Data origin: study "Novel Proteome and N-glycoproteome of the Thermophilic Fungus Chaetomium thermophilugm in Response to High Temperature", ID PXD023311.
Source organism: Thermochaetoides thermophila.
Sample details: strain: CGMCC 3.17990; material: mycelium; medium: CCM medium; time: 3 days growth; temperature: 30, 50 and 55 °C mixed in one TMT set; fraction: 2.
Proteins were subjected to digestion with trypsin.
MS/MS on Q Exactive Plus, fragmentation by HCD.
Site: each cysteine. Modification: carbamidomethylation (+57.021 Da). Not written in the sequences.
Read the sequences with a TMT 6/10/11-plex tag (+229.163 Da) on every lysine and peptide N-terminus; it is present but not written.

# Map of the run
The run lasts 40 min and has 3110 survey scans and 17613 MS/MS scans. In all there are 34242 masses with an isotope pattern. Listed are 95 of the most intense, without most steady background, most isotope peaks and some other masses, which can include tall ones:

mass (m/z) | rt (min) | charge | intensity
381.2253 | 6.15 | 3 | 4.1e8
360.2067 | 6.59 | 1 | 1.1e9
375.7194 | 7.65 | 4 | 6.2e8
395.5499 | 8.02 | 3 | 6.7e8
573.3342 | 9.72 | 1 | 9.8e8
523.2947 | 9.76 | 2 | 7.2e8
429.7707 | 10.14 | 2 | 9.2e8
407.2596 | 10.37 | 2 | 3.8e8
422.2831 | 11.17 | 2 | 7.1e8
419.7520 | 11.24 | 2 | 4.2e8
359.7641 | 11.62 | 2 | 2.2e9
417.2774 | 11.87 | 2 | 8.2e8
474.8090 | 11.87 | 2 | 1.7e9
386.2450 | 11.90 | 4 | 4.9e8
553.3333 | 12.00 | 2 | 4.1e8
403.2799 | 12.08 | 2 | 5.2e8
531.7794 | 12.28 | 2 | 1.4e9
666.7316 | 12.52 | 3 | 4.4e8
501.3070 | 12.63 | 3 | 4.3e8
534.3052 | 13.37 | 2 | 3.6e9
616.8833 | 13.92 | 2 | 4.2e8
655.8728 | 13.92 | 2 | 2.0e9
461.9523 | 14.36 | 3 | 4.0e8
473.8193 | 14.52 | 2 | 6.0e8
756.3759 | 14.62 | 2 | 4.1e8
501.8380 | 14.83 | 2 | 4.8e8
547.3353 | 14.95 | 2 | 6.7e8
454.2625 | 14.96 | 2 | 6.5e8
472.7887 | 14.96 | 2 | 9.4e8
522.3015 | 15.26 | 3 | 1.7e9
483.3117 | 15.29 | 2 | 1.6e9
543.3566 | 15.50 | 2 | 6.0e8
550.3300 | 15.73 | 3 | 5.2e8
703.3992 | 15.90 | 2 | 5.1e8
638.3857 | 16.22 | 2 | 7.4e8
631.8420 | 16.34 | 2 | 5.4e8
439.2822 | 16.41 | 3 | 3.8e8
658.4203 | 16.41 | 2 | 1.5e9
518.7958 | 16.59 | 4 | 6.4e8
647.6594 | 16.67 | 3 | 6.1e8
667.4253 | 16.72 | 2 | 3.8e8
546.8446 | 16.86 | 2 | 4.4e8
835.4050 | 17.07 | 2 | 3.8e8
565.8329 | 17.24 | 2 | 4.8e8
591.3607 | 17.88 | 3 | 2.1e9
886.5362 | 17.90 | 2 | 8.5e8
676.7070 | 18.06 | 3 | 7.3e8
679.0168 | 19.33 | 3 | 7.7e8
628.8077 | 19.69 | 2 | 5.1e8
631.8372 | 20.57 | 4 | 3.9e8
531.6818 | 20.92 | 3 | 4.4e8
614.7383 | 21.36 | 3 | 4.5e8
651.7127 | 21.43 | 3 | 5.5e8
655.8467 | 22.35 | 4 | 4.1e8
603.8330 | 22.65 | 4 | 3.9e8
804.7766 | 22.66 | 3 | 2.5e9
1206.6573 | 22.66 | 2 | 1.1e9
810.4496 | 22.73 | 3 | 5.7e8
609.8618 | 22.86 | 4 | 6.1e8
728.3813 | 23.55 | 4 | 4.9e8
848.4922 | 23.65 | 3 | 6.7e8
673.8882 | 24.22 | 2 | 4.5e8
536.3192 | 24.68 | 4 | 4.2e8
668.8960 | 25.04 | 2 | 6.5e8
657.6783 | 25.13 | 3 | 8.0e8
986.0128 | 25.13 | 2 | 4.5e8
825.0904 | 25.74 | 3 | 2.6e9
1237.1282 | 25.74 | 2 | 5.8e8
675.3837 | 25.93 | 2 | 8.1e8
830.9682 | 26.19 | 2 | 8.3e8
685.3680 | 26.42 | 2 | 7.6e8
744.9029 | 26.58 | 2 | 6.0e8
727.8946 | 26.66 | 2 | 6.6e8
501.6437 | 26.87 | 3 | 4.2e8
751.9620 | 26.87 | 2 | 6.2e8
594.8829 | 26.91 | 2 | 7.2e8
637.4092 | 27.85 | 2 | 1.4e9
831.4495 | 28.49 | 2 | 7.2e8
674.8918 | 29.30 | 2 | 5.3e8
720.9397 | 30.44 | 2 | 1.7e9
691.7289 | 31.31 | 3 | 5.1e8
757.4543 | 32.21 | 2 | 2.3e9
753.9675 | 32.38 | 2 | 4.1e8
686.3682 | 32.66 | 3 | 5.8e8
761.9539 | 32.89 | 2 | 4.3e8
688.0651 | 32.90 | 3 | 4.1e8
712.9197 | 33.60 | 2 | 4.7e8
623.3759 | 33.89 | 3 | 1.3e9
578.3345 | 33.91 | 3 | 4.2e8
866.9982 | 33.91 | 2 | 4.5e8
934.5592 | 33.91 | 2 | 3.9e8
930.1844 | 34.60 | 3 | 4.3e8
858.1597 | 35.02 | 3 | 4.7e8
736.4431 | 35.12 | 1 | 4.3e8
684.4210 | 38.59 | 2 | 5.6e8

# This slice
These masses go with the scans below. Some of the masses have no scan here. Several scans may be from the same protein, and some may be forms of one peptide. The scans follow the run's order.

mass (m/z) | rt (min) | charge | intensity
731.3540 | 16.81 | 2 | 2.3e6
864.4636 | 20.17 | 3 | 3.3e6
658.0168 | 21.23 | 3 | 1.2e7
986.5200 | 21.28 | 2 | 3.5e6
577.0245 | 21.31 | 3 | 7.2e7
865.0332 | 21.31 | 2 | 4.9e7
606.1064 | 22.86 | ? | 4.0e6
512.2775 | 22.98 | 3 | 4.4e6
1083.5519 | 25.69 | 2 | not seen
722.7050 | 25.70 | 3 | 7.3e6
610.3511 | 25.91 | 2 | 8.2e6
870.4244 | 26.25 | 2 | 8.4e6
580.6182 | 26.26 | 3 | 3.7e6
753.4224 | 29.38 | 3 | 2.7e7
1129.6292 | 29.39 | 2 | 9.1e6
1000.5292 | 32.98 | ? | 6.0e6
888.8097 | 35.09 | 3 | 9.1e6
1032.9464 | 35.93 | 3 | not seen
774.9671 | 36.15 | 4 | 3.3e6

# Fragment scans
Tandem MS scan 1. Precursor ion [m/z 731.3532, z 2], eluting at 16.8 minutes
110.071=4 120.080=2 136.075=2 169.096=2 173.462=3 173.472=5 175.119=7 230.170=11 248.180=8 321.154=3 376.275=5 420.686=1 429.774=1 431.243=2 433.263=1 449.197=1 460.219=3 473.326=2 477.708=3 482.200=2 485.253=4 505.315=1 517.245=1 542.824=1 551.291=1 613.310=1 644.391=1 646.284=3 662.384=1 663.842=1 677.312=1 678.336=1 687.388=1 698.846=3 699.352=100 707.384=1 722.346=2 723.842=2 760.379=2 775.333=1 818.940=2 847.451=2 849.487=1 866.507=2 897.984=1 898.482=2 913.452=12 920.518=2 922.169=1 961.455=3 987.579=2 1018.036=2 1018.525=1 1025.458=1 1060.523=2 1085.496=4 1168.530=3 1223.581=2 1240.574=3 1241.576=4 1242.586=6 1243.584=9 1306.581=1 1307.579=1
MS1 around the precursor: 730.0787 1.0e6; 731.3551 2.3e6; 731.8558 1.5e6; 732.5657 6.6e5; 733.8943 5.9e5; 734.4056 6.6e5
Marked peaks: 175.119 -> y1 +R, 551.291 -> y4 +NVY, 913.452 -> y8, 1085.496 -> y10 +GD, 677.312 -> b5, 1025.458 -> b8 +FSN, 321.154 -> y2-NH3, 485.253 -> b3-CH4SO, 613.310 -> b5-CH4SO, 760.379 -> b6-CH4SO, 961.455 -> b8-CH4SO, 1060.523 -> b9-CH4SO, 1223.581 -> b10-CH4SO, 699.352 -> parent-CH4SO^2+, 722.346 -> parent-H2O^2+, 120.080 -> imm(F), 136.075 -> imm(Y), 230.170 -> intact tag
Top candidate: M(+15.99)GDGAFSNVYR - probable
Protein: Serine/threonine-protein kinase-like protein (CTHT_0055480, G0SC09, Chaetomium thermophilum)

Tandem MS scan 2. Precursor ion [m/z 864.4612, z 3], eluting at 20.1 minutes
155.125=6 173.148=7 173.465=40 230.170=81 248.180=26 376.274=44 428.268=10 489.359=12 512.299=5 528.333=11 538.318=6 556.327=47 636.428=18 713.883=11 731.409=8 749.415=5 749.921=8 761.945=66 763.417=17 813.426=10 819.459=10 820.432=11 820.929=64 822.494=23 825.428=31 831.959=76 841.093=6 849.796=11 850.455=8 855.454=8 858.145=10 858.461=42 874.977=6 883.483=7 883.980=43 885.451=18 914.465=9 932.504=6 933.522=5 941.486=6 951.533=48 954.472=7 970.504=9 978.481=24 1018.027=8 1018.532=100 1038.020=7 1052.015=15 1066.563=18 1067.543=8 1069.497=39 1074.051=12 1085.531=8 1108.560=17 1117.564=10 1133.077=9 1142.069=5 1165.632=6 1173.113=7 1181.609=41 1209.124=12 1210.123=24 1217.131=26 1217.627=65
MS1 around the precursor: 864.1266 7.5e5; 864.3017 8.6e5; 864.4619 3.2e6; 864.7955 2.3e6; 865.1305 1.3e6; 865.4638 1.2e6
Marked peaks: 376.274 -> y1 +K, 489.359 -> y2 +I, 636.428 -> y3 +F, 822.494 -> y5 +GE, 951.533 -> y6 +E, 1066.563 -> y7 +D, 1165.632 -> y8 +V, 761.945 -> y9^2+ +K, 819.459 -> y10^2+ +D, 883.980 -> y11^2+ +E, 941.486 -> y12^2+ +D, 1018.532 -> y14^2+ +PG, 1133.077 -> y16^2+ +TQ, 428.268 -> b2 +PT, 556.327 -> b3 +Q, 825.428 -> b6 +PGD, 954.472 -> b7 +E, 1069.497 -> b8 +D, 713.883 -> b9^2+ +K, 763.417 -> b10^2+ +V, 820.929 -> b11^2+ +D, 885.451 -> b12^2+ +E, 978.481 -> b14^2+ +GE, 1052.015 -> b15^2+ +F, 1108.560 -> b16^2+ +I, 933.522 -> y6-H2O, 874.977 -> y11-H2O^2+, 1074.051 -> y15-NH3^2+, 538.318 -> b3-H2O, 528.333 -> a3, 858.461 -> parent-H2O^3+, 230.170 -> intact tag
Top candidate: PTQPGDEDKVDEGEFIK - secure
Protein: Serine/threonine-protein kinase-like protein (CTHT_0055480, G0SC09, Chaetomium thermophilum)

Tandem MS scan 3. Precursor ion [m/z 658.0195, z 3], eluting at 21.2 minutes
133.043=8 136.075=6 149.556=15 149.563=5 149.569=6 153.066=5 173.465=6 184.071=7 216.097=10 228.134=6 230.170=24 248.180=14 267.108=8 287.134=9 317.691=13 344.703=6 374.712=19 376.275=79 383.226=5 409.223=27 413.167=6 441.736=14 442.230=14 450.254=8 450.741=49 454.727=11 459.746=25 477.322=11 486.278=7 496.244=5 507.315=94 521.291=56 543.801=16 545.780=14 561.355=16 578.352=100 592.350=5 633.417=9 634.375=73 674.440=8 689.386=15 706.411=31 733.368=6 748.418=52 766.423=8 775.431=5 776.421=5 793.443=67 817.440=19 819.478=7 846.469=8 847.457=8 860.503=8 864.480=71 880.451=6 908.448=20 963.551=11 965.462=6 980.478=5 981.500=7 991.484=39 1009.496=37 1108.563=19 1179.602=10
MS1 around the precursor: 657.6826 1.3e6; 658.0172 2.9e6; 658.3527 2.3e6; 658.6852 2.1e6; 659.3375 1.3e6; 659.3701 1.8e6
Marked peaks: 376.275 -> y1 +K, 507.315 -> y2 +M, 578.352 -> y3 +A, 706.411 -> y4 +Q, 793.443 -> y5 +S, 864.480 -> y6 +A, 963.551 -> y7 +V, 450.254 -> b2 +GY, 521.291 -> b3 +A, 634.375 -> b4 +L, 748.418 -> b5 +N, 908.448 -> b6 +C, 1009.496 -> b7 +T, 1108.563 -> b8 +V, 1179.602 -> b9 +A, 689.386 -> y4-NH3, 775.431 -> y5-H2O, 776.421 -> y5-NH3, 846.469 -> y6-H2O, 847.457 -> y6-NH3, 991.484 -> b7-H2O, 880.451 -> a6, 981.500 -> a7, 216.097 -> internal SQ, 228.134 -> internal LN, 287.134 -> internal ASQ, 133.043 -> imm(C(cam)), 136.075 -> imm(Y), 230.170 -> intact tag
Top candidate: GYALNCTVASQAMK - secure
Protein: T-complex protein 1 subunit alpha (CTHT_0036130, G0S7A2, Chaetomium thermophilum)

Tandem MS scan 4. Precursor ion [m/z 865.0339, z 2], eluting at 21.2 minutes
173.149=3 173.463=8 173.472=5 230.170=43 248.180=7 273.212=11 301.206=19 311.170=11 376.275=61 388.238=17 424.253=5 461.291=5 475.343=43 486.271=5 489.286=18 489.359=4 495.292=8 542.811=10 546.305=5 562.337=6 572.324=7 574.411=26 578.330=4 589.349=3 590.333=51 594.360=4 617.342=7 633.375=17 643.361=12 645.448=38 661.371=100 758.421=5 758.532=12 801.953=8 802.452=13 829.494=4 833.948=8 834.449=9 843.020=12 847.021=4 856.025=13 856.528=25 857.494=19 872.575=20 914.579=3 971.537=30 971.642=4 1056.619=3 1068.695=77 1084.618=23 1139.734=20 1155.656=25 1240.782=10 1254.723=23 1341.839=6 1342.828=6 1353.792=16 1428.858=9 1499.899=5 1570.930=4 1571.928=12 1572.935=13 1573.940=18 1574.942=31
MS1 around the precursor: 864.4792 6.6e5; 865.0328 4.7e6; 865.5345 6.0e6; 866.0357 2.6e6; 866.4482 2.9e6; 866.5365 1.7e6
Marked peaks: 376.275 -> y1 +K, 475.343 -> y2 +V, 574.411 -> y3 +V, 645.448 -> y4 +A, 758.532 -> y5 +I, 872.575 -> y6 +N, 971.642 -> y7 +V, 1068.695 -> y8 +P, 1139.734 -> y9 +A, 1240.782 -> y10 +T, 1428.858 -> y12 +ST, 301.206 -> b1 +A, 388.238 -> b2 +S, 489.286 -> b3 +T, 590.333 -> b4 +T, 661.371 -> b5 +A, 758.421 -> b6 +P, 857.494 -> b7 +V, 971.537 -> b8 +N, 1084.618 -> b9 +I, 1155.656 -> b10 +A, 1254.723 -> b11 +V, 1353.792 -> b12 +V, 572.324 -> b4-H2O, 643.361 -> b5-H2O, 273.212 -> a1, 461.291 -> a3, 562.337 -> a4, 633.375 -> a5, 829.494 -> a7, 1056.619 -> a9, 856.025 -> parent-H2O^2+, 311.170 -> internal PVN, 424.253 -> internal PVNI, 495.292 -> internal PVNIA, 594.360 -> internal PVNIAV, 230.170 -> intact tag, 856.528 -> parent-H2O^2+ iso1
Top candidate: ASTTAPVNIAVVK - secure
Protein: Diphosphomevalonate decarboxylase (CTHT_0020910, G0S3G3, Chaetomium thermophilum)

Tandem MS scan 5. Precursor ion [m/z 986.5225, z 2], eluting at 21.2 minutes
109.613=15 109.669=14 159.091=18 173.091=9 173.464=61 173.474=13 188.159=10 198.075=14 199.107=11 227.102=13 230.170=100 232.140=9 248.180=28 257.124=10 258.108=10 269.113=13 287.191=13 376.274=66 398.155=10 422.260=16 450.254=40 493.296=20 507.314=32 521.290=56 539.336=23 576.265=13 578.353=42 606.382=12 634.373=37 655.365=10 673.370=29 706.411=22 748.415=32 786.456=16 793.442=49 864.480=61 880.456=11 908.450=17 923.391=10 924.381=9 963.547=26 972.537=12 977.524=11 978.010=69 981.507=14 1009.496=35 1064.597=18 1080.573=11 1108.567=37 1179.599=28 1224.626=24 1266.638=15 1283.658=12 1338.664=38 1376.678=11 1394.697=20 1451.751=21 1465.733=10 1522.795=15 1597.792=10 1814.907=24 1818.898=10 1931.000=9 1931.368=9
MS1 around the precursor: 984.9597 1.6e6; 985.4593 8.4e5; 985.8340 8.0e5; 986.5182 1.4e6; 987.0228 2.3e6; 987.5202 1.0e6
The same neutral mass as scan 3, in a different charge state and at about the same time. The peaks in common include that scan's b9, y1, y2, y3, y4, y5, y6 and y7.
Marked peaks: 376.274 -> y1 +K, 507.314 -> y2 +M, 578.353 -> y3 +A, 706.411 -> y4 +Q, 793.442 -> y5 +S, 864.480 -> y6 +A, 963.547 -> y7 +V, 1064.597 -> y8 +T, 1224.626 -> y9 +C, 1338.664 -> y10 +N, 1451.751 -> y11 +L, 1522.795 -> y12 +A, 287.191 -> b1 +G, 450.254 -> b2 +Y, 521.290 -> b3 +A, 634.373 -> b4 +L, 748.415 -> b5 +N, 908.450 -> b6 +C, 1009.496 -> b7 +T, 1108.567 -> b8 +V, 1179.599 -> b9 +A, 1266.638 -> b10 +S, 1394.697 -> b11 +Q, 1465.733 -> b12 +A, 1376.678 -> b11-H2O, 422.260 -> a2, 493.296 -> a3, 606.382 -> a4, 880.456 -> a6, 981.507 -> a7, 1080.573 -> a8, 977.524 -> parent-H2O^2+, 978.010 -> parent-NH3^2+, 230.170 -> intact tag
Top candidate: GYALNCTVASQAMK - secure
Protein: T-complex protein 1 subunit alpha (CTHT_0036130, G0S7A2, Chaetomium thermophilum)

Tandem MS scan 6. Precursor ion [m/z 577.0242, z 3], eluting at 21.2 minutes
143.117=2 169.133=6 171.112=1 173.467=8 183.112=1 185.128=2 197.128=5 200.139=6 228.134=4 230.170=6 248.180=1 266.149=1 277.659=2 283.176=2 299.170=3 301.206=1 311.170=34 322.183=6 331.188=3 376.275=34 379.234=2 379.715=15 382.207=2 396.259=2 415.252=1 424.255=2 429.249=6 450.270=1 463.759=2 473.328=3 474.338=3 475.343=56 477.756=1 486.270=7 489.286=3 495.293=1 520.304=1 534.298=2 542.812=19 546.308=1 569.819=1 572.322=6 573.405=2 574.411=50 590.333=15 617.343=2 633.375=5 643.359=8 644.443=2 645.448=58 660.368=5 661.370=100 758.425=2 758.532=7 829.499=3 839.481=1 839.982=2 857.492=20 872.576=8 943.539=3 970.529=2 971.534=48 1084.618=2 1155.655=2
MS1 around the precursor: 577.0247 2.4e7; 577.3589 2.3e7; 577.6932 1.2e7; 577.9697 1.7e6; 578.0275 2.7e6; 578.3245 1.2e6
The same neutral mass as scan 4, at another charge and at about the same time. Recurring here: that scan's b9, b10, y1, y2, y3, y4, y5 and y6.
Marked peaks: 376.275 -> y1 +K, 475.343 -> y2 +V, 574.411 -> y3 +V, 645.448 -> y4 +A, 758.532 -> y5 +I, 872.576 -> y6 +N, 301.206 -> b1 +A, 489.286 -> b3 +ST, 590.333 -> b4 +T, 661.370 -> b5 +A, 758.425 -> b6 +P, 857.492 -> b7 +V, 971.534 -> b8 +N, 1084.618 -> b9 +I, 1155.655 -> b10 +A, 572.322 -> b4-H2O, 643.359 -> b5-H2O, 839.481 -> b7-H2O, 633.375 -> a5, 829.499 -> a7, 943.539 -> a8, 143.117 -> internal AV-CO, 169.133 -> internal PV-CO, 171.112 -> internal AV, 185.128 -> internal IA, 197.128 -> internal PV, 200.139 -> internal NI-CO, 228.134 -> internal NI, 299.170 -> internal NIA, 311.170 -> internal PVN, 382.207 -> internal APVN, 424.255 -> internal PVNI, 495.293 -> internal PVNIA, 230.170 -> intact tag
Top candidate: ASTTAPVNIAVVK - secure
Protein: Diphosphomevalonate decarboxylase (CTHT_0020910, G0S3G3, Chaetomium thermophilum)

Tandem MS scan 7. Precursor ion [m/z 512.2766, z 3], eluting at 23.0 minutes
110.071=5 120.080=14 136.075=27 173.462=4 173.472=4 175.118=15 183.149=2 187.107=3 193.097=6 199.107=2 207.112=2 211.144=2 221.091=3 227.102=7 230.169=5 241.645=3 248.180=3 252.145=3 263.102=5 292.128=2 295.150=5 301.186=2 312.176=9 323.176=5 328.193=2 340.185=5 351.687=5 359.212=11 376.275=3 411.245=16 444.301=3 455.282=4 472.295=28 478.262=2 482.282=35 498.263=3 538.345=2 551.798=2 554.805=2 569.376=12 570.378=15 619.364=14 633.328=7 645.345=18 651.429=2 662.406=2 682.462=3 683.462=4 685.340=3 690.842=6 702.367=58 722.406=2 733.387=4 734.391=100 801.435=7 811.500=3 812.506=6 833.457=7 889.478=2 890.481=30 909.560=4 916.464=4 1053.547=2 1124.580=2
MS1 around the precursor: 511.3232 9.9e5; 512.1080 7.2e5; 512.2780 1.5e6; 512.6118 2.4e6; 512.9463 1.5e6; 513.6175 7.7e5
Marked peaks: 175.118 -> y1 +R, 312.176 -> y2 +H, 411.245 -> y3 +V, 482.282 -> y4 +A, 241.645 -> y4^2+, 645.345 -> y5 +Y, 323.176 -> y5^2+, 702.367 -> y6 +G, 351.687 -> y6^2+, 801.435 -> y7 +V, 916.464 -> y8 +D, 359.212 -> b1 +E, 472.295 -> b2 +I, 619.364 -> b3 +F, 734.391 -> b4 +D, 833.457 -> b5 +V, 890.481 -> b6 +G, 1053.547 -> b7 +Y, 1124.580 -> b8 +A, 295.150 -> y2-NH3, 685.340 -> y6-NH3, 444.301 -> a2, 193.097 -> internal GY-CO, 221.091 -> internal GY, 263.102 -> internal FD, 292.128 -> internal GYA, 110.071 -> imm(H), 120.080 -> imm(F), 136.075 -> imm(Y), 230.169 -> intact tag
Top candidate: EIFDVGYAVHR - secure
Protein: Serine/threonine-protein kinase-like protein (CTHT_0055480, G0SC09, Chaetomium thermophilum)

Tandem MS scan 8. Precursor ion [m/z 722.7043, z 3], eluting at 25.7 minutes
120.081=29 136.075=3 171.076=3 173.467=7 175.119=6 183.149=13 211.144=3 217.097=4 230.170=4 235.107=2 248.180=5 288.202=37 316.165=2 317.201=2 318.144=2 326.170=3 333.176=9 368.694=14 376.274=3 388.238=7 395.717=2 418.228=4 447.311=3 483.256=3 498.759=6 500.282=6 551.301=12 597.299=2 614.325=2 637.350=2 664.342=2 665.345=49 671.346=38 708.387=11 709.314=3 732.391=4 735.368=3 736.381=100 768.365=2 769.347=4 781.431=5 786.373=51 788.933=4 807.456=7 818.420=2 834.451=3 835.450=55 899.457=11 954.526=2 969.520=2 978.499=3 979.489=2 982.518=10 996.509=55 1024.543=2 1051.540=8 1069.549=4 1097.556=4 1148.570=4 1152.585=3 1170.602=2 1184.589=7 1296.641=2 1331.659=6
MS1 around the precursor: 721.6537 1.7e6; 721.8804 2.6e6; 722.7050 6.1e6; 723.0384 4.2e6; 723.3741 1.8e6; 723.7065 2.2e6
Marked peaks: 175.119 -> y1 +R, 288.202 -> y2 +L, 500.282 -> y4 +PD, 614.325 -> y5 +N, 671.346 -> y6 +G, 786.373 -> y7 +N(+0.98), 899.457 -> y8 +I, 996.509 -> y9 +P, 498.759 -> y9^2+, 1097.556 -> y10 +T, 1184.589 -> y11 +S, 1331.659 -> y12 +F, 317.201 -> b1 +S, 388.238 -> b2 +A, 551.301 -> b3 +Y, 665.345 -> b4 +N, 736.381 -> b5 +A, 835.450 -> b6 +V, 982.518 -> b7 +F, 1069.549 -> b8 +S, 1170.602 -> b9 +T, 483.256 -> y4-NH3, 597.299 -> y5-NH3, 768.365 -> y7-H2O, 769.347 -> y7-NH3, 978.499 -> y9-H2O, 979.489 -> y9-NH3, 818.420 -> b6-NH3, 1051.540 -> b8-H2O, 1152.585 -> b9-H2O, 637.350 -> a4, 708.387 -> a5, 807.456 -> a6, 954.526 -> a7, 183.149 -> internal PI-CO, 211.144 -> internal PI, 235.107 -> internal AY, 326.170 -> internal PIN(+0.98), 120.081 -> imm(F), 136.075 -> imm(Y), 230.170 -> intact tag
Top candidate: SAYNAVFSTPIN(+0.98)GNPDLR - secure
Protein: Putative mitochondrial outer membrane beta-barrel protein (CTHT_0046540, G0S9N6, Chaetomium thermophilum)

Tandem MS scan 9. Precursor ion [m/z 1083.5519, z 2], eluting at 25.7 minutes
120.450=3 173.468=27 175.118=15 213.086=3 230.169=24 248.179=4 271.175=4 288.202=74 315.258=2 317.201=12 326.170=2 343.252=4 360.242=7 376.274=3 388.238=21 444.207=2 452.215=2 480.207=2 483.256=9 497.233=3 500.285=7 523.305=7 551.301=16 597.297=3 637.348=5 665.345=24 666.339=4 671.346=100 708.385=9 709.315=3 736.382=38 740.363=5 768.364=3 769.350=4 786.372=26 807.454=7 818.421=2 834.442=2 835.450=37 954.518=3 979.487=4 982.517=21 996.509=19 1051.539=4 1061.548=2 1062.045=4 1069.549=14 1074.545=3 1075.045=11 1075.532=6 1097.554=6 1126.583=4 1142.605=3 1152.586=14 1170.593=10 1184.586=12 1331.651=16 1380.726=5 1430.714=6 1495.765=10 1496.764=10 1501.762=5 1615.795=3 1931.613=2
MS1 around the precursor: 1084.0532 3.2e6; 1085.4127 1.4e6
Same neutral mass as scan 8, at another charge and at about the same time. Shared peaks include that scan's y2, y4, y6, y7, y9, y10, y11 and y12.
Marked peaks: 175.118 -> y1 +R, 288.202 -> y2 +L, 500.285 -> y4 +PD, 671.346 -> y6 +GN, 786.372 -> y7 +N(+0.98), 996.509 -> y9 +PI, 1097.554 -> y10 +T, 1184.586 -> y11 +S, 1331.651 -> y12 +F, 1430.714 -> y13 +V, 1501.762 -> y14 +A, 1615.795 -> y15 +N, 317.201 -> b1 +S, 388.238 -> b2 +A, 551.301 -> b3 +Y, 665.345 -> b4 +N, 736.382 -> b5 +A, 835.450 -> b6 +V, 982.517 -> b7 +F, 1069.549 -> b8 +S, 1170.593 -> b9 +T, 1380.726 -> b11 +PI, 1495.765 -> b12 +N(+0.98), 271.175 -> y2-NH3, 483.256 -> y4-NH3, 597.297 -> y5-NH3, 768.364 -> y7-H2O, 769.350 -> y7-NH3, 979.487 -> y9-NH3, 818.421 -> b6-NH3, 1051.539 -> b8-H2O, 1152.586 -> b9-H2O, 360.242 -> a2, 523.305 -> a3, 637.348 -> a4, 708.385 -> a5, 807.454 -> a6, 954.518 -> a7, 1142.605 -> a9, 1074.545 -> parent-H2O^2+, 1075.045 -> parent-NH3^2+, 213.086 -> internal PD, 326.170 -> internal PIN(+0.98), 497.233 -> internal PIN(+0.98)GN, 230.169 -> intact tag, 1496.764 -> b12 iso1
Top candidate: SAYNAVFSTPIN(+0.98)GNPDLR - secure
Protein: Putative mitochondrial outer membrane beta-barrel protein (CTHT_0046540, G0S9N6, Chaetomium thermophilum)

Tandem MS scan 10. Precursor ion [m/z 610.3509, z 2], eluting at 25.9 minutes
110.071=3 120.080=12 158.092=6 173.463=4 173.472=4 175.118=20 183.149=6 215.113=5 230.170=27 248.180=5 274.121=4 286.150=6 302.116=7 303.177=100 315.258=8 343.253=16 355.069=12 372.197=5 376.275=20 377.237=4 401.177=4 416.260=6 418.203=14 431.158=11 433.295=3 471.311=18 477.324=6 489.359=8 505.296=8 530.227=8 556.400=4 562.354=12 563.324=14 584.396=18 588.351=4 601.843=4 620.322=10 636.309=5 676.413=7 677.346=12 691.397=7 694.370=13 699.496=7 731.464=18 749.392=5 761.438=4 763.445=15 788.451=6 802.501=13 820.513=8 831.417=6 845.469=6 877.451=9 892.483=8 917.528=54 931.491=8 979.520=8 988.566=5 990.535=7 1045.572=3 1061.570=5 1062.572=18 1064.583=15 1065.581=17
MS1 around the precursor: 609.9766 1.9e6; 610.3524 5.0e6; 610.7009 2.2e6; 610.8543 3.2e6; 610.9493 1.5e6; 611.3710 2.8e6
Marked peaks: 175.118 -> y1 +R, 303.177 -> y3 +AG, 418.203 -> y4 +N(+0.98), 636.309 -> y6 +FA, 749.392 -> y7 +L, 877.451 -> y8 +Q, 343.253 -> b1 +L, 471.311 -> b2 +Q, 584.396 -> b3 +L, 731.464 -> b4 +F, 802.501 -> b5 +A, 917.528 -> b6 +N(+0.98), 988.566 -> b7 +A, 158.092 -> y1-NH3, 215.113 -> y2-NH3, 286.150 -> y3-NH3, 401.177 -> y4-NH3, 315.258 -> a1, 556.400 -> a3, 601.843 -> parent-NH3^2+, 120.080 -> imm(F), 230.170 -> intact tag
Top candidate: LQLFAN(+0.98)AGR - secure
Protein: Putative mitochondrial outer membrane beta-barrel protein (CTHT_0046540, G0S9N6, Chaetomium thermophilum)

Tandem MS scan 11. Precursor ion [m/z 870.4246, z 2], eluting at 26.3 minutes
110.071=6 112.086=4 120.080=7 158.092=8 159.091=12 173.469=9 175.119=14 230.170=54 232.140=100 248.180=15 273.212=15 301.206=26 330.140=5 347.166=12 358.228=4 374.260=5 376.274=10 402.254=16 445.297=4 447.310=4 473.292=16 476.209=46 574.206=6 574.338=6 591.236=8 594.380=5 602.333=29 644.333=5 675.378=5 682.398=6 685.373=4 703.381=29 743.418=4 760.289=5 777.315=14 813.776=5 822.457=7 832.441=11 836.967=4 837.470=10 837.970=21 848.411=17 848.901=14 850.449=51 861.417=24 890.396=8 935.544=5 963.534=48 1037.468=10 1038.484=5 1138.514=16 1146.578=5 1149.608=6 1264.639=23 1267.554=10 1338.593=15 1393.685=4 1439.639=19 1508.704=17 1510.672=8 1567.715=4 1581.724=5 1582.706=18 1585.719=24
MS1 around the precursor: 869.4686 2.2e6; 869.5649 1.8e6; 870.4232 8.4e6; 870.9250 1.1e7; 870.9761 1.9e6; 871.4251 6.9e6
Marked peaks: 175.119 -> y1 +R, 232.140 -> y2 +G, 347.166 -> y3 +D, 476.209 -> y4 +E, 591.236 -> y5 +D, 777.315 -> y6 +W, 890.396 -> y7 +I, 1037.468 -> y8 +F, 1138.514 -> y9 +T, 1267.554 -> y10 +E, 1338.593 -> y11 +A, 1439.639 -> y12 +T, 301.206 -> b1 +A, 402.254 -> b2 +T, 473.292 -> b3 +A, 602.333 -> b4 +E, 703.381 -> b5 +T, 850.449 -> b6 +F, 963.534 -> b7 +I, 1149.608 -> b8 +W, 1264.639 -> b9 +D, 1393.685 -> b10 +E, 1508.704 -> b11 +D, 158.092 -> y1-NH3, 330.140 -> y3-NH3, 574.206 -> y5-NH3, 760.289 -> y6-NH3, 685.373 -> b5-H2O, 832.441 -> b6-H2O, 273.212 -> a1, 374.260 -> a2, 445.297 -> a3, 574.338 -> a4, 822.457 -> a6, 935.544 -> a7, 861.417 -> parent-H2O^2+, 112.086 -> imm(R-NH3), 120.080 -> imm(F), 159.091 -> imm(W), 230.170 -> intact tag
Top candidate: ATAETFIWDEDGR - secure
Protein: Phenylacetyl-CoA ligase-like protein (CTHT_0008210, G0RZZ9, Chaetomium thermophilum)

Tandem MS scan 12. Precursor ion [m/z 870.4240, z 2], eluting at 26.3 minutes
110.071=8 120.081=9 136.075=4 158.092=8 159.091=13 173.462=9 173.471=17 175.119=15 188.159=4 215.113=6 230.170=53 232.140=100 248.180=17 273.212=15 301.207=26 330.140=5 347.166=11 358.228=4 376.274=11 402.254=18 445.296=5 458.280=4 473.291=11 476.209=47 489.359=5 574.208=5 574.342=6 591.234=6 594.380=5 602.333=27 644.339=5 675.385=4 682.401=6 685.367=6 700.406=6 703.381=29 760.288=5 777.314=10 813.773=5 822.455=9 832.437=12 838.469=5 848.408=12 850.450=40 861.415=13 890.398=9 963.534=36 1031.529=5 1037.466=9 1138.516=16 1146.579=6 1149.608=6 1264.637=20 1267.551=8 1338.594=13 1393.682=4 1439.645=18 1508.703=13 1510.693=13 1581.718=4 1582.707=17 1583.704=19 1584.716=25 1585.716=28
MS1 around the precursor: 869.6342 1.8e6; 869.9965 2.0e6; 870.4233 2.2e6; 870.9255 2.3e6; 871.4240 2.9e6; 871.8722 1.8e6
The same precursor as scan 11 and at about the same time. Shared peaks include that scan's y5, y6, y7, y8, y9, y10, y11 and y12.
Marked peaks: 175.119 -> y1 +R, 232.140 -> y2 +G, 347.166 -> y3 +D, 476.209 -> y4 +E, 591.234 -> y5 +D, 777.314 -> y6 +W, 890.398 -> y7 +I, 1037.466 -> y8 +F, 1138.516 -> y9 +T, 1267.551 -> y10 +E, 1338.594 -> y11 +A, 1439.645 -> y12 +T, 301.207 -> b1 +A, 402.254 -> b2 +T, 473.291 -> b3 +A, 602.333 -> b4 +E, 703.381 -> b5 +T, 850.450 -> b6 +F, 963.534 -> b7 +I, 1149.608 -> b8 +W, 1264.637 -> b9 +D, 1393.682 -> b10 +E, 1508.703 -> b11 +D, 158.092 -> y1-NH3, 215.113 -> y2-NH3, 330.140 -> y3-NH3, 574.208 -> y5-NH3, 760.288 -> y6-NH3, 685.367 -> b5-H2O, 832.437 -> b6-H2O, 273.212 -> a1, 445.296 -> a3, 574.342 -> a4, 675.385 -> a5, 822.455 -> a6, 861.415 -> parent-H2O^2+, 120.081 -> imm(F), 159.091 -> imm(W), 230.170 -> intact tag
Top candidate: ATAETFIWDEDGR - secure
Protein: Phenylacetyl-CoA ligase-like protein (CTHT_0008210, G0RZZ9, Chaetomium thermophilum)

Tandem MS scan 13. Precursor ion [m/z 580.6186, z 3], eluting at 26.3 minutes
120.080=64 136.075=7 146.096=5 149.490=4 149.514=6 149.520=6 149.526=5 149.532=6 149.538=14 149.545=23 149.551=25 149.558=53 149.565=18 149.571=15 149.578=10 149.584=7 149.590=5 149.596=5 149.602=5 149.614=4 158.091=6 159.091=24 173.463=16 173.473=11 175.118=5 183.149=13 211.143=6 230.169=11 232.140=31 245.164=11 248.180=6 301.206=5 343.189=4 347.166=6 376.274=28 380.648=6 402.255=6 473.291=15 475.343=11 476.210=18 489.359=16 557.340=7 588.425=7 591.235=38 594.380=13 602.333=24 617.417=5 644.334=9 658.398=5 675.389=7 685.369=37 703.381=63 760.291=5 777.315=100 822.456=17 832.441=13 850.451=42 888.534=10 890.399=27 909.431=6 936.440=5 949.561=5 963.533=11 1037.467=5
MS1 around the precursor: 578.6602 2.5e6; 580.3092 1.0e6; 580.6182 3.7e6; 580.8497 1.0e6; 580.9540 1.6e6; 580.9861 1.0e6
Same neutral mass as scan 12, in a different charge state and at about the same time. Recurring here: scan 12's y1, y2, y3, y4, y5, y6, y7 and y8.
Marked peaks: 175.118 -> y1 +R, 232.140 -> y2 +G, 347.166 -> y3 +D, 476.210 -> y4 +E, 591.235 -> y5 +D, 777.315 -> y6 +W, 890.399 -> y7 +I, 1037.467 -> y8 +F, 301.206 -> b1 +A, 402.255 -> b2 +T, 473.291 -> b3 +A, 602.333 -> b4 +E, 703.381 -> b5 +T, 850.451 -> b6 +F, 963.533 -> b7 +I, 158.091 -> y1-NH3, 760.291 -> y6-NH3, 380.648 -> y6-NH3^2+, 685.369 -> b5-H2O, 832.441 -> b6-H2O, 675.389 -> a5, 822.456 -> a6, 120.080 -> imm(F), 159.091 -> imm(W), 230.169 -> intact tag
Top candidate: ATAETFIWDEDGR - secure
Protein: Phenylacetyl-CoA ligase-like protein (CTHT_0008210, G0RZZ9, Chaetomium thermophilum)

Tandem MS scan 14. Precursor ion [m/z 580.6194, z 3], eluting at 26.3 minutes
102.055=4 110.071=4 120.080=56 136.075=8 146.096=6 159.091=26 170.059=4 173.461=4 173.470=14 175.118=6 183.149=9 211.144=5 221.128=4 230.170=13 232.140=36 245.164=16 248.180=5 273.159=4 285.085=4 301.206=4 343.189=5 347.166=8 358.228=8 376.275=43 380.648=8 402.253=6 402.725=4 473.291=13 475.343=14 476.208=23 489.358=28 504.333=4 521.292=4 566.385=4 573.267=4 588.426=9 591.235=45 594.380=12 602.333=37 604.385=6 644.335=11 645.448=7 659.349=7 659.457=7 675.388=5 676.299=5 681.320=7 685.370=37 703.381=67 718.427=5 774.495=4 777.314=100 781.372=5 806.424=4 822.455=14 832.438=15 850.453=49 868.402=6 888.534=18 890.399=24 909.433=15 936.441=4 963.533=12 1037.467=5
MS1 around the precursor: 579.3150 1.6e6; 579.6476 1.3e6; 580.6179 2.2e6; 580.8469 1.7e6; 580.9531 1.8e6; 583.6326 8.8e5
Same neutral mass as scan 11, at another charge and at about the same time. Recurring here: scan 11's y1, y2, y3, y4, y5, y6, y7 and y8.
Marked peaks: 175.118 -> y1 +R, 232.140 -> y2 +G, 347.166 -> y3 +D, 476.208 -> y4 +E, 591.235 -> y5 +D, 777.314 -> y6 +W, 890.399 -> y7 +I, 1037.467 -> y8 +F, 301.206 -> b1 +A, 402.253 -> b2 +T, 473.291 -> b3 +A, 602.333 -> b4 +E, 703.381 -> b5 +T, 850.453 -> b6 +F, 963.533 -> b7 +I, 380.648 -> y6-NH3^2+, 685.370 -> b5-H2O, 832.438 -> b6-H2O, 675.388 -> a5, 822.455 -> a6, 102.055 -> imm(E), 120.080 -> imm(F), 159.091 -> imm(W), 230.170 -> intact tag
Top candidate: ATAETFIWDEDGR - secure
Protein: Phenylacetyl-CoA ligase-like protein (CTHT_0008210, G0RZZ9, Chaetomium thermophilum)

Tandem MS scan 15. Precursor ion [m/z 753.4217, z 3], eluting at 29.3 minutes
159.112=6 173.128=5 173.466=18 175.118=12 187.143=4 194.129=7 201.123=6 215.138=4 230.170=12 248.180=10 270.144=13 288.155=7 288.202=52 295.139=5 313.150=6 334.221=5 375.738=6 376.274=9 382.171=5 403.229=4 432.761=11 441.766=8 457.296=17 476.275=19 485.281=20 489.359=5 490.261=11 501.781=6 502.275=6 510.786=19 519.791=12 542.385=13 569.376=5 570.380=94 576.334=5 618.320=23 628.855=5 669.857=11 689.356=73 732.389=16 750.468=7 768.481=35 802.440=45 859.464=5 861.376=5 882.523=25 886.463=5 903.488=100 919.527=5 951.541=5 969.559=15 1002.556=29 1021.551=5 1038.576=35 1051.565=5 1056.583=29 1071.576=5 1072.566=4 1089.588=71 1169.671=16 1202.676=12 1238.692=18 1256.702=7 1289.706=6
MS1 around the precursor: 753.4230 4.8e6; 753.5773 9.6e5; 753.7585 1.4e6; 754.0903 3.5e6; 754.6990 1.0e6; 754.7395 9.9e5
Marked peaks: 175.118 -> y1 +R, 288.202 -> y2 +L, 403.229 -> y3 +D, 490.261 -> y4 +S, 618.320 -> y5 +Q, 689.356 -> y6 +A, 802.440 -> y7 +L, 903.488 -> y8 +T, 1002.556 -> y9 +V, 501.781 -> y9^2+, 1089.588 -> y10 +S, 1202.676 -> y11 +L, 1289.706 -> y12 +S, 457.296 -> b2 +LN, 570.380 -> b3 +L, 768.481 -> b5 +PT, 882.523 -> b6 +N, 969.559 -> b7 +S, 1056.583 -> b8 +S, 1169.671 -> b9 +L, 1256.702 -> b10 +S, 886.463 -> y8-NH3, 1071.576 -> y10-H2O, 1072.566 -> y10-NH3, 750.468 -> b5-H2O, 951.541 -> b7-H2O, 1038.576 -> b8-H2O, 1238.692 -> b10-H2O, 542.385 -> a3, 173.128 -> internal SL-CO, 187.143 -> internal TL-CO, 201.123 -> internal SL, 215.138 -> internal TL, 270.144 -> internal SSL-H2O, 288.155 -> internal SSL, 295.139 -> internal PTN-H2O, 313.150 -> internal PTN, 230.170 -> intact tag
Top candidate: LNLPTNSSLSVTLAQSDLR - secure
Protein: Diphosphomevalonate decarboxylase (CTHT_0020910, G0S3G3, Chaetomium thermophilum)

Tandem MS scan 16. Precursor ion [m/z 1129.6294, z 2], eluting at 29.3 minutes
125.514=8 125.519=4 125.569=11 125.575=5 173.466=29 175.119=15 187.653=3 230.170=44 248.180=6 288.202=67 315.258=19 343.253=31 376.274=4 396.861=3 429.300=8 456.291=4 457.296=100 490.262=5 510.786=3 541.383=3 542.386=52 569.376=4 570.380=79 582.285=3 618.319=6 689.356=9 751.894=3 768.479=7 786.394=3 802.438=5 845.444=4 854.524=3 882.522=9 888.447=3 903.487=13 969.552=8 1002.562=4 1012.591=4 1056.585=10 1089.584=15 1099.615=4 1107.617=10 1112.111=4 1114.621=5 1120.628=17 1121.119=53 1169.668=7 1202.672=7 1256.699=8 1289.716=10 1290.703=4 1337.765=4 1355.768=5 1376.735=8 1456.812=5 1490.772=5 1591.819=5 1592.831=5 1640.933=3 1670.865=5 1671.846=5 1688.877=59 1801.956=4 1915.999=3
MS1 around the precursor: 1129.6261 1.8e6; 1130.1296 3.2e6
Same neutral mass as scan 15, in a different charge state and at about the same time. The peaks in common include that scan's y4, y5, y6, y7, y8, y9, y10 and y11.
Marked peaks: 175.119 -> y1 +R, 288.202 -> y2 +L, 490.262 -> y4 +SD, 618.319 -> y5 +Q, 689.356 -> y6 +A, 802.438 -> y7 +L, 903.487 -> y8 +T, 1002.562 -> y9 +V, 1089.584 -> y10 +S, 1202.672 -> y11 +L, 1376.735 -> y13 +SS, 1490.772 -> y14 +N, 1591.819 -> y15 +T, 1688.877 -> y16 +P, 1801.956 -> y17 +L, 1915.999 -> y18 +N, 343.253 -> b1 +L, 457.296 -> b2 +N, 570.380 -> b3 +L, 768.479 -> b5 +PT, 882.522 -> b6 +N, 969.552 -> b7 +S, 1056.585 -> b8 +S, 1169.668 -> b9 +L, 1256.699 -> b10 +S, 1355.768 -> b11 +V, 1456.812 -> b12 +T, 1640.933 -> b14 +LA, 1670.865 -> y16-H2O, 1671.846 -> y16-NH3, 1337.765 -> b11-H2O, 315.258 -> a1, 429.300 -> a2, 542.386 -> a3, 854.524 -> a6, 1120.628 -> parent-H2O^2+, 1121.119 -> parent-NH3^2+, 230.170 -> intact tag, 1592.831 -> y15 iso1
Top candidate: LNLPTNSSLSVTLAQSDLR - secure
Protein: Diphosphomevalonate decarboxylase (CTHT_0020910, G0S3G3, Chaetomium thermophilum)

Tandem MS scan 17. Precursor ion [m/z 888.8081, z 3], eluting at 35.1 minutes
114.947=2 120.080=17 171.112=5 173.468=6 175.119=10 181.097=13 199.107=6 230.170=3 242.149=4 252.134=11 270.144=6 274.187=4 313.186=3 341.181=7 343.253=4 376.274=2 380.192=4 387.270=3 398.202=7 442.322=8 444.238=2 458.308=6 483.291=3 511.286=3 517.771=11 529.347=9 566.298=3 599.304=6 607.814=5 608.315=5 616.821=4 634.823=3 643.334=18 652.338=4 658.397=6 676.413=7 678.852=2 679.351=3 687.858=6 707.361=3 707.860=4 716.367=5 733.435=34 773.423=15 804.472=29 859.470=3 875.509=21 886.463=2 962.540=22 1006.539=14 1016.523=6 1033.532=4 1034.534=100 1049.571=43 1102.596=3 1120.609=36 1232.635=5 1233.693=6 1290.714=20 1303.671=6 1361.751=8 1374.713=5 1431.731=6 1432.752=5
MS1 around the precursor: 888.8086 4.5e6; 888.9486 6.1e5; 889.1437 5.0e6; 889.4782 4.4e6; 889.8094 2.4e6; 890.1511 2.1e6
Marked peaks: 175.119 -> y1 +R, 274.187 -> y2 +V, 387.270 -> y3 +L, 458.308 -> y4 +A, 676.413 -> y6 +FA, 733.435 -> y7 +G, 804.472 -> y8 +A, 875.509 -> y9 +A, 962.540 -> y10 +S, 1049.571 -> y11 +S, 1120.609 -> y12 +A, 1233.693 -> y13 +L, 1290.714 -> y14 +G, 1361.751 -> y15 +A, 343.253 -> b1 +I, 442.322 -> b2 +V, 658.397 -> b4 +SE, 773.423 -> b5 +N(+0.98), 1034.534 -> b7 +NF, 1232.635 -> b9 +PT, 1303.671 -> b10 +A, 1374.713 -> b11 +A, 1431.731 -> b12 +G, 1102.596 -> y12-H2O, 1016.523 -> b7-H2O, 1006.539 -> a7, 171.112 -> internal GL, 181.097 -> internal PT-H2O, 199.107 -> internal PT, 242.149 -> internal AGL, 252.134 -> internal PTA-H2O, 270.144 -> internal PTA, 313.186 -> internal AAGL, 341.181 -> internal PTAA, 398.202 -> internal PTAAG, 511.286 -> internal PTAAGL, 120.080 -> imm(F), 230.170 -> intact tag
Top candidate: IVSEN(+0.98)NFPTAAGLASSAAGFAALVR - secure
Protein: Diphosphomevalonate decarboxylase (CTHT_0020910, G0S3G3, Chaetomium thermophilum)

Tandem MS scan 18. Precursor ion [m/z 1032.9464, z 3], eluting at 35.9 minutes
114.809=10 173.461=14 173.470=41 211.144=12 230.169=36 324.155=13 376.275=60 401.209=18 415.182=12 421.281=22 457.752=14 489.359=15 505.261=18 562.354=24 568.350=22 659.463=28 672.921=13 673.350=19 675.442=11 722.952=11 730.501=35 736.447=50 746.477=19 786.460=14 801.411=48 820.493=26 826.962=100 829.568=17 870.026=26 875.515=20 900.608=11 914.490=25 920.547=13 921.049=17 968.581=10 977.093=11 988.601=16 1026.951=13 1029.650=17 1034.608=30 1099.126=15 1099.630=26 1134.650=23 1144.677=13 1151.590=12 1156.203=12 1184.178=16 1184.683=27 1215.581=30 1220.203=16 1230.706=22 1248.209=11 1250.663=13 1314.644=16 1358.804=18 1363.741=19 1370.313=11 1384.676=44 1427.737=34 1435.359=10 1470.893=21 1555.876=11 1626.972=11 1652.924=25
Marked peaks: 376.275 -> y1 +K, 489.359 -> y2 +L, 659.463 -> y4 +GL, 730.501 -> y5 +A, 829.568 -> y6 +V, 900.608 -> y7 +A, 1029.650 -> y8 +E, 1144.677 -> y9 +D, 1358.804 -> y11 +TL, 1156.203 -> y18^2+, 1370.313 -> y22^2+, 786.460 -> b5, 736.447 -> b9^2+, 820.493 -> b11^2+ +PA, 870.026 -> b12^2+ +V, 920.547 -> b13^2+ +T, 977.093 -> b14^2+ +L, 1034.608 -> b15^2+ +D, 1099.126 -> b16^2+ +E, 1134.650 -> b17^2+ +A, 1184.178 -> b18^2+ +V, 1248.209 -> b20^2+ +AG, 1026.951 -> parent-H2O^3+, 415.182 -> internal DEAV, 230.169 -> intact tag, 921.049 -> b13^2+ iso1, 1099.630 -> b16^2+ iso1, 1184.683 -> b18^2+ iso1
Top candidate: QSIVESLKQPAVTLDEAVAGLLK - probable
Protein: Diphosphomevalonate decarboxylase (CTHT_0020910, G0S3G3, Chaetomium thermophilum)

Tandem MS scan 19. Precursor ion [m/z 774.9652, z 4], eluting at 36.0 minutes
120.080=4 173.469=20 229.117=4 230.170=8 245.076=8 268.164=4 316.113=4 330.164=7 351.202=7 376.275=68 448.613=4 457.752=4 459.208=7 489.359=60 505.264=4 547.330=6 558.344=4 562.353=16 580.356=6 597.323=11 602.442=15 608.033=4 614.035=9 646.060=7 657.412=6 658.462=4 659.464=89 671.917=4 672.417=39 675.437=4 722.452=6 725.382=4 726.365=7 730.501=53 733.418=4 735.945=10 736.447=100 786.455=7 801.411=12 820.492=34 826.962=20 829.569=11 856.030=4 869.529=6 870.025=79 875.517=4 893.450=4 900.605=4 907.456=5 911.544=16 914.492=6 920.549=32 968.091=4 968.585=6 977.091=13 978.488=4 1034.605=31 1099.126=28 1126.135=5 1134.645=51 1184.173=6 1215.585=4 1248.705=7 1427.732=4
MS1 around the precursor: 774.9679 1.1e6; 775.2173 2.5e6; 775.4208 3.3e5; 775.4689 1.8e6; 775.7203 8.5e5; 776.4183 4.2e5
The same neutral mass as scan 18, at another charge and at about the same time. Recurring here: that scan's b17^2+, b18^2+, y1, y2, y4, y5, y6 and y7.
Marked peaks: 376.275 -> y1 +K, 489.359 -> y2 +L, 602.442 -> y3 +L, 659.464 -> y4 +G, 730.501 -> y5 +A, 829.569 -> y6 +V, 900.605 -> y7 +A, 558.344 -> b3 +QSI, 657.412 -> b4 +V, 786.455 -> b5 +E, 672.417 -> b8^2+ +SLK, 736.447 -> b9^2+ +Q, 820.492 -> b11^2+ +PA, 870.025 -> b12^2+ +V, 920.549 -> b13^2+ +T, 977.091 -> b14^2+ +L, 1034.605 -> b15^2+ +D, 1099.126 -> b16^2+ +E, 1134.645 -> b17^2+ +A, 1184.173 -> b18^2+ +V, 911.544 -> b13-H2O^2+, 968.091 -> b14-H2O^2+, 968.585 -> b14-NH3^2+, 1126.135 -> b17-NH3^2+, 229.117 -> internal VE, 245.076 -> internal DE, 268.164 -> internal PAV, 316.113 -> internal DEA, 330.164 -> internal ESL, 459.208 -> internal TLDE, 597.323 -> internal PAVTLD, 230.170 -> intact tag
Top candidate: QSIVESLKQPAVTLDEAVAGLLK - secure
Protein: Diphosphomevalonate decarboxylase (CTHT_0020910, G0S3G3, Chaetomium thermophilum)

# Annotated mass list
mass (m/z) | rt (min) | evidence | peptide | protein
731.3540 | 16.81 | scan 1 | M(+15.99)GDGAFSNVYR | Serine/threonine-protein kinase-like protein (G0SC09)
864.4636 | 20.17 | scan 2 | PTQPGDEDKVDEGEFIK | Serine/threonine-protein kinase-like protein (G0SC09)
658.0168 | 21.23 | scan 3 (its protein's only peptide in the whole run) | GYALNCTVASQAMK | T-complex protein 1 subunit alpha (G0S7A2) (rests on one peptide)
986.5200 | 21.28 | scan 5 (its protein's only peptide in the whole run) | GYALNCTVASQAMK | T-complex protein 1 subunit alpha (G0S7A2) (rests on one peptide)
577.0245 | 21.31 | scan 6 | ASTTAPVNIAVVK | Diphosphomevalonate decarboxylase (G0S3G3)
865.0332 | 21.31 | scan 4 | ASTTAPVNIAVVK | Diphosphomevalonate decarboxylase (G0S3G3)
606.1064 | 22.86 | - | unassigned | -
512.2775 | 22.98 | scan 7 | EIFDVGYAVHR | Serine/threonine-protein kinase-like protein (G0SC09)
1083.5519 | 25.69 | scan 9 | SAYNAVFSTPIN(+0.98)GNPDLR | Putative mitochondrial outer membrane beta-barrel protein (G0S9N6)
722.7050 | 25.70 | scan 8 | SAYNAVFSTPIN(+0.98)GNPDLR | Putative mitochondrial outer membrane beta-barrel protein (G0S9N6)
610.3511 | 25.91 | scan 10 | LQLFAN(+0.98)AGR | Putative mitochondrial outer membrane beta-barrel protein (G0S9N6)
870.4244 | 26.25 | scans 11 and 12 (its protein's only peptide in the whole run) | ATAETFIWDEDGR | Phenylacetyl-CoA ligase-like protein (G0RZZ9) (rests on one peptide)
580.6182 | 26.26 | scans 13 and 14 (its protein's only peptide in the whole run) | ATAETFIWDEDGR | Phenylacetyl-CoA ligase-like protein (G0RZZ9) (rests on one peptide)
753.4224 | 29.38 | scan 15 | LNLPTNSSLSVTLAQSDLR | Diphosphomevalonate decarboxylase (G0S3G3)
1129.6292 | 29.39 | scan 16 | LNLPTNSSLSVTLAQSDLR | Diphosphomevalonate decarboxylase (G0S3G3)
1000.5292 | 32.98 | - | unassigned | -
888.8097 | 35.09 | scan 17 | IVSEN(+0.98)NFPTAAGLASSAAGFAALVR | Diphosphomevalonate decarboxylase (G0S3G3)
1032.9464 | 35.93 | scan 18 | QSIVESLKQPAVTLDEAVAGLLK | Diphosphomevalonate decarboxylase (G0S3G3)
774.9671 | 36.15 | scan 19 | QSIVESLKQPAVTLDEAVAGLLK | Diphosphomevalonate decarboxylase (G0S3G3)

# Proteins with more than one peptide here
- Scans 1, 2 and 7: 3 peptides of Serine/threonine-protein kinase-like protein (CTHT_0055480, G0SC09, Chaetomium thermophilum). These scans cover residues 87-97, 244-260 and 434-444 of its 583 residues.
- Scans 4, 6, 15, 16, 17, 18 and 19: 4 peptides of Diphosphomevalonate decarboxylase (CTHT_0020910, G0S3G3, Chaetomium thermophilum). These scans cover residues 9-21, 30-48, 110-134 and 340-362 of its 394 residues.
- Scans 8, 9 and 10: 2 peptides of Putative mitochondrial outer membrane beta-barrel protein (CTHT_0046540, G0S9N6, Chaetomium thermophilum). These scans cover residues 182-199 and 414-422 of its 510 residues.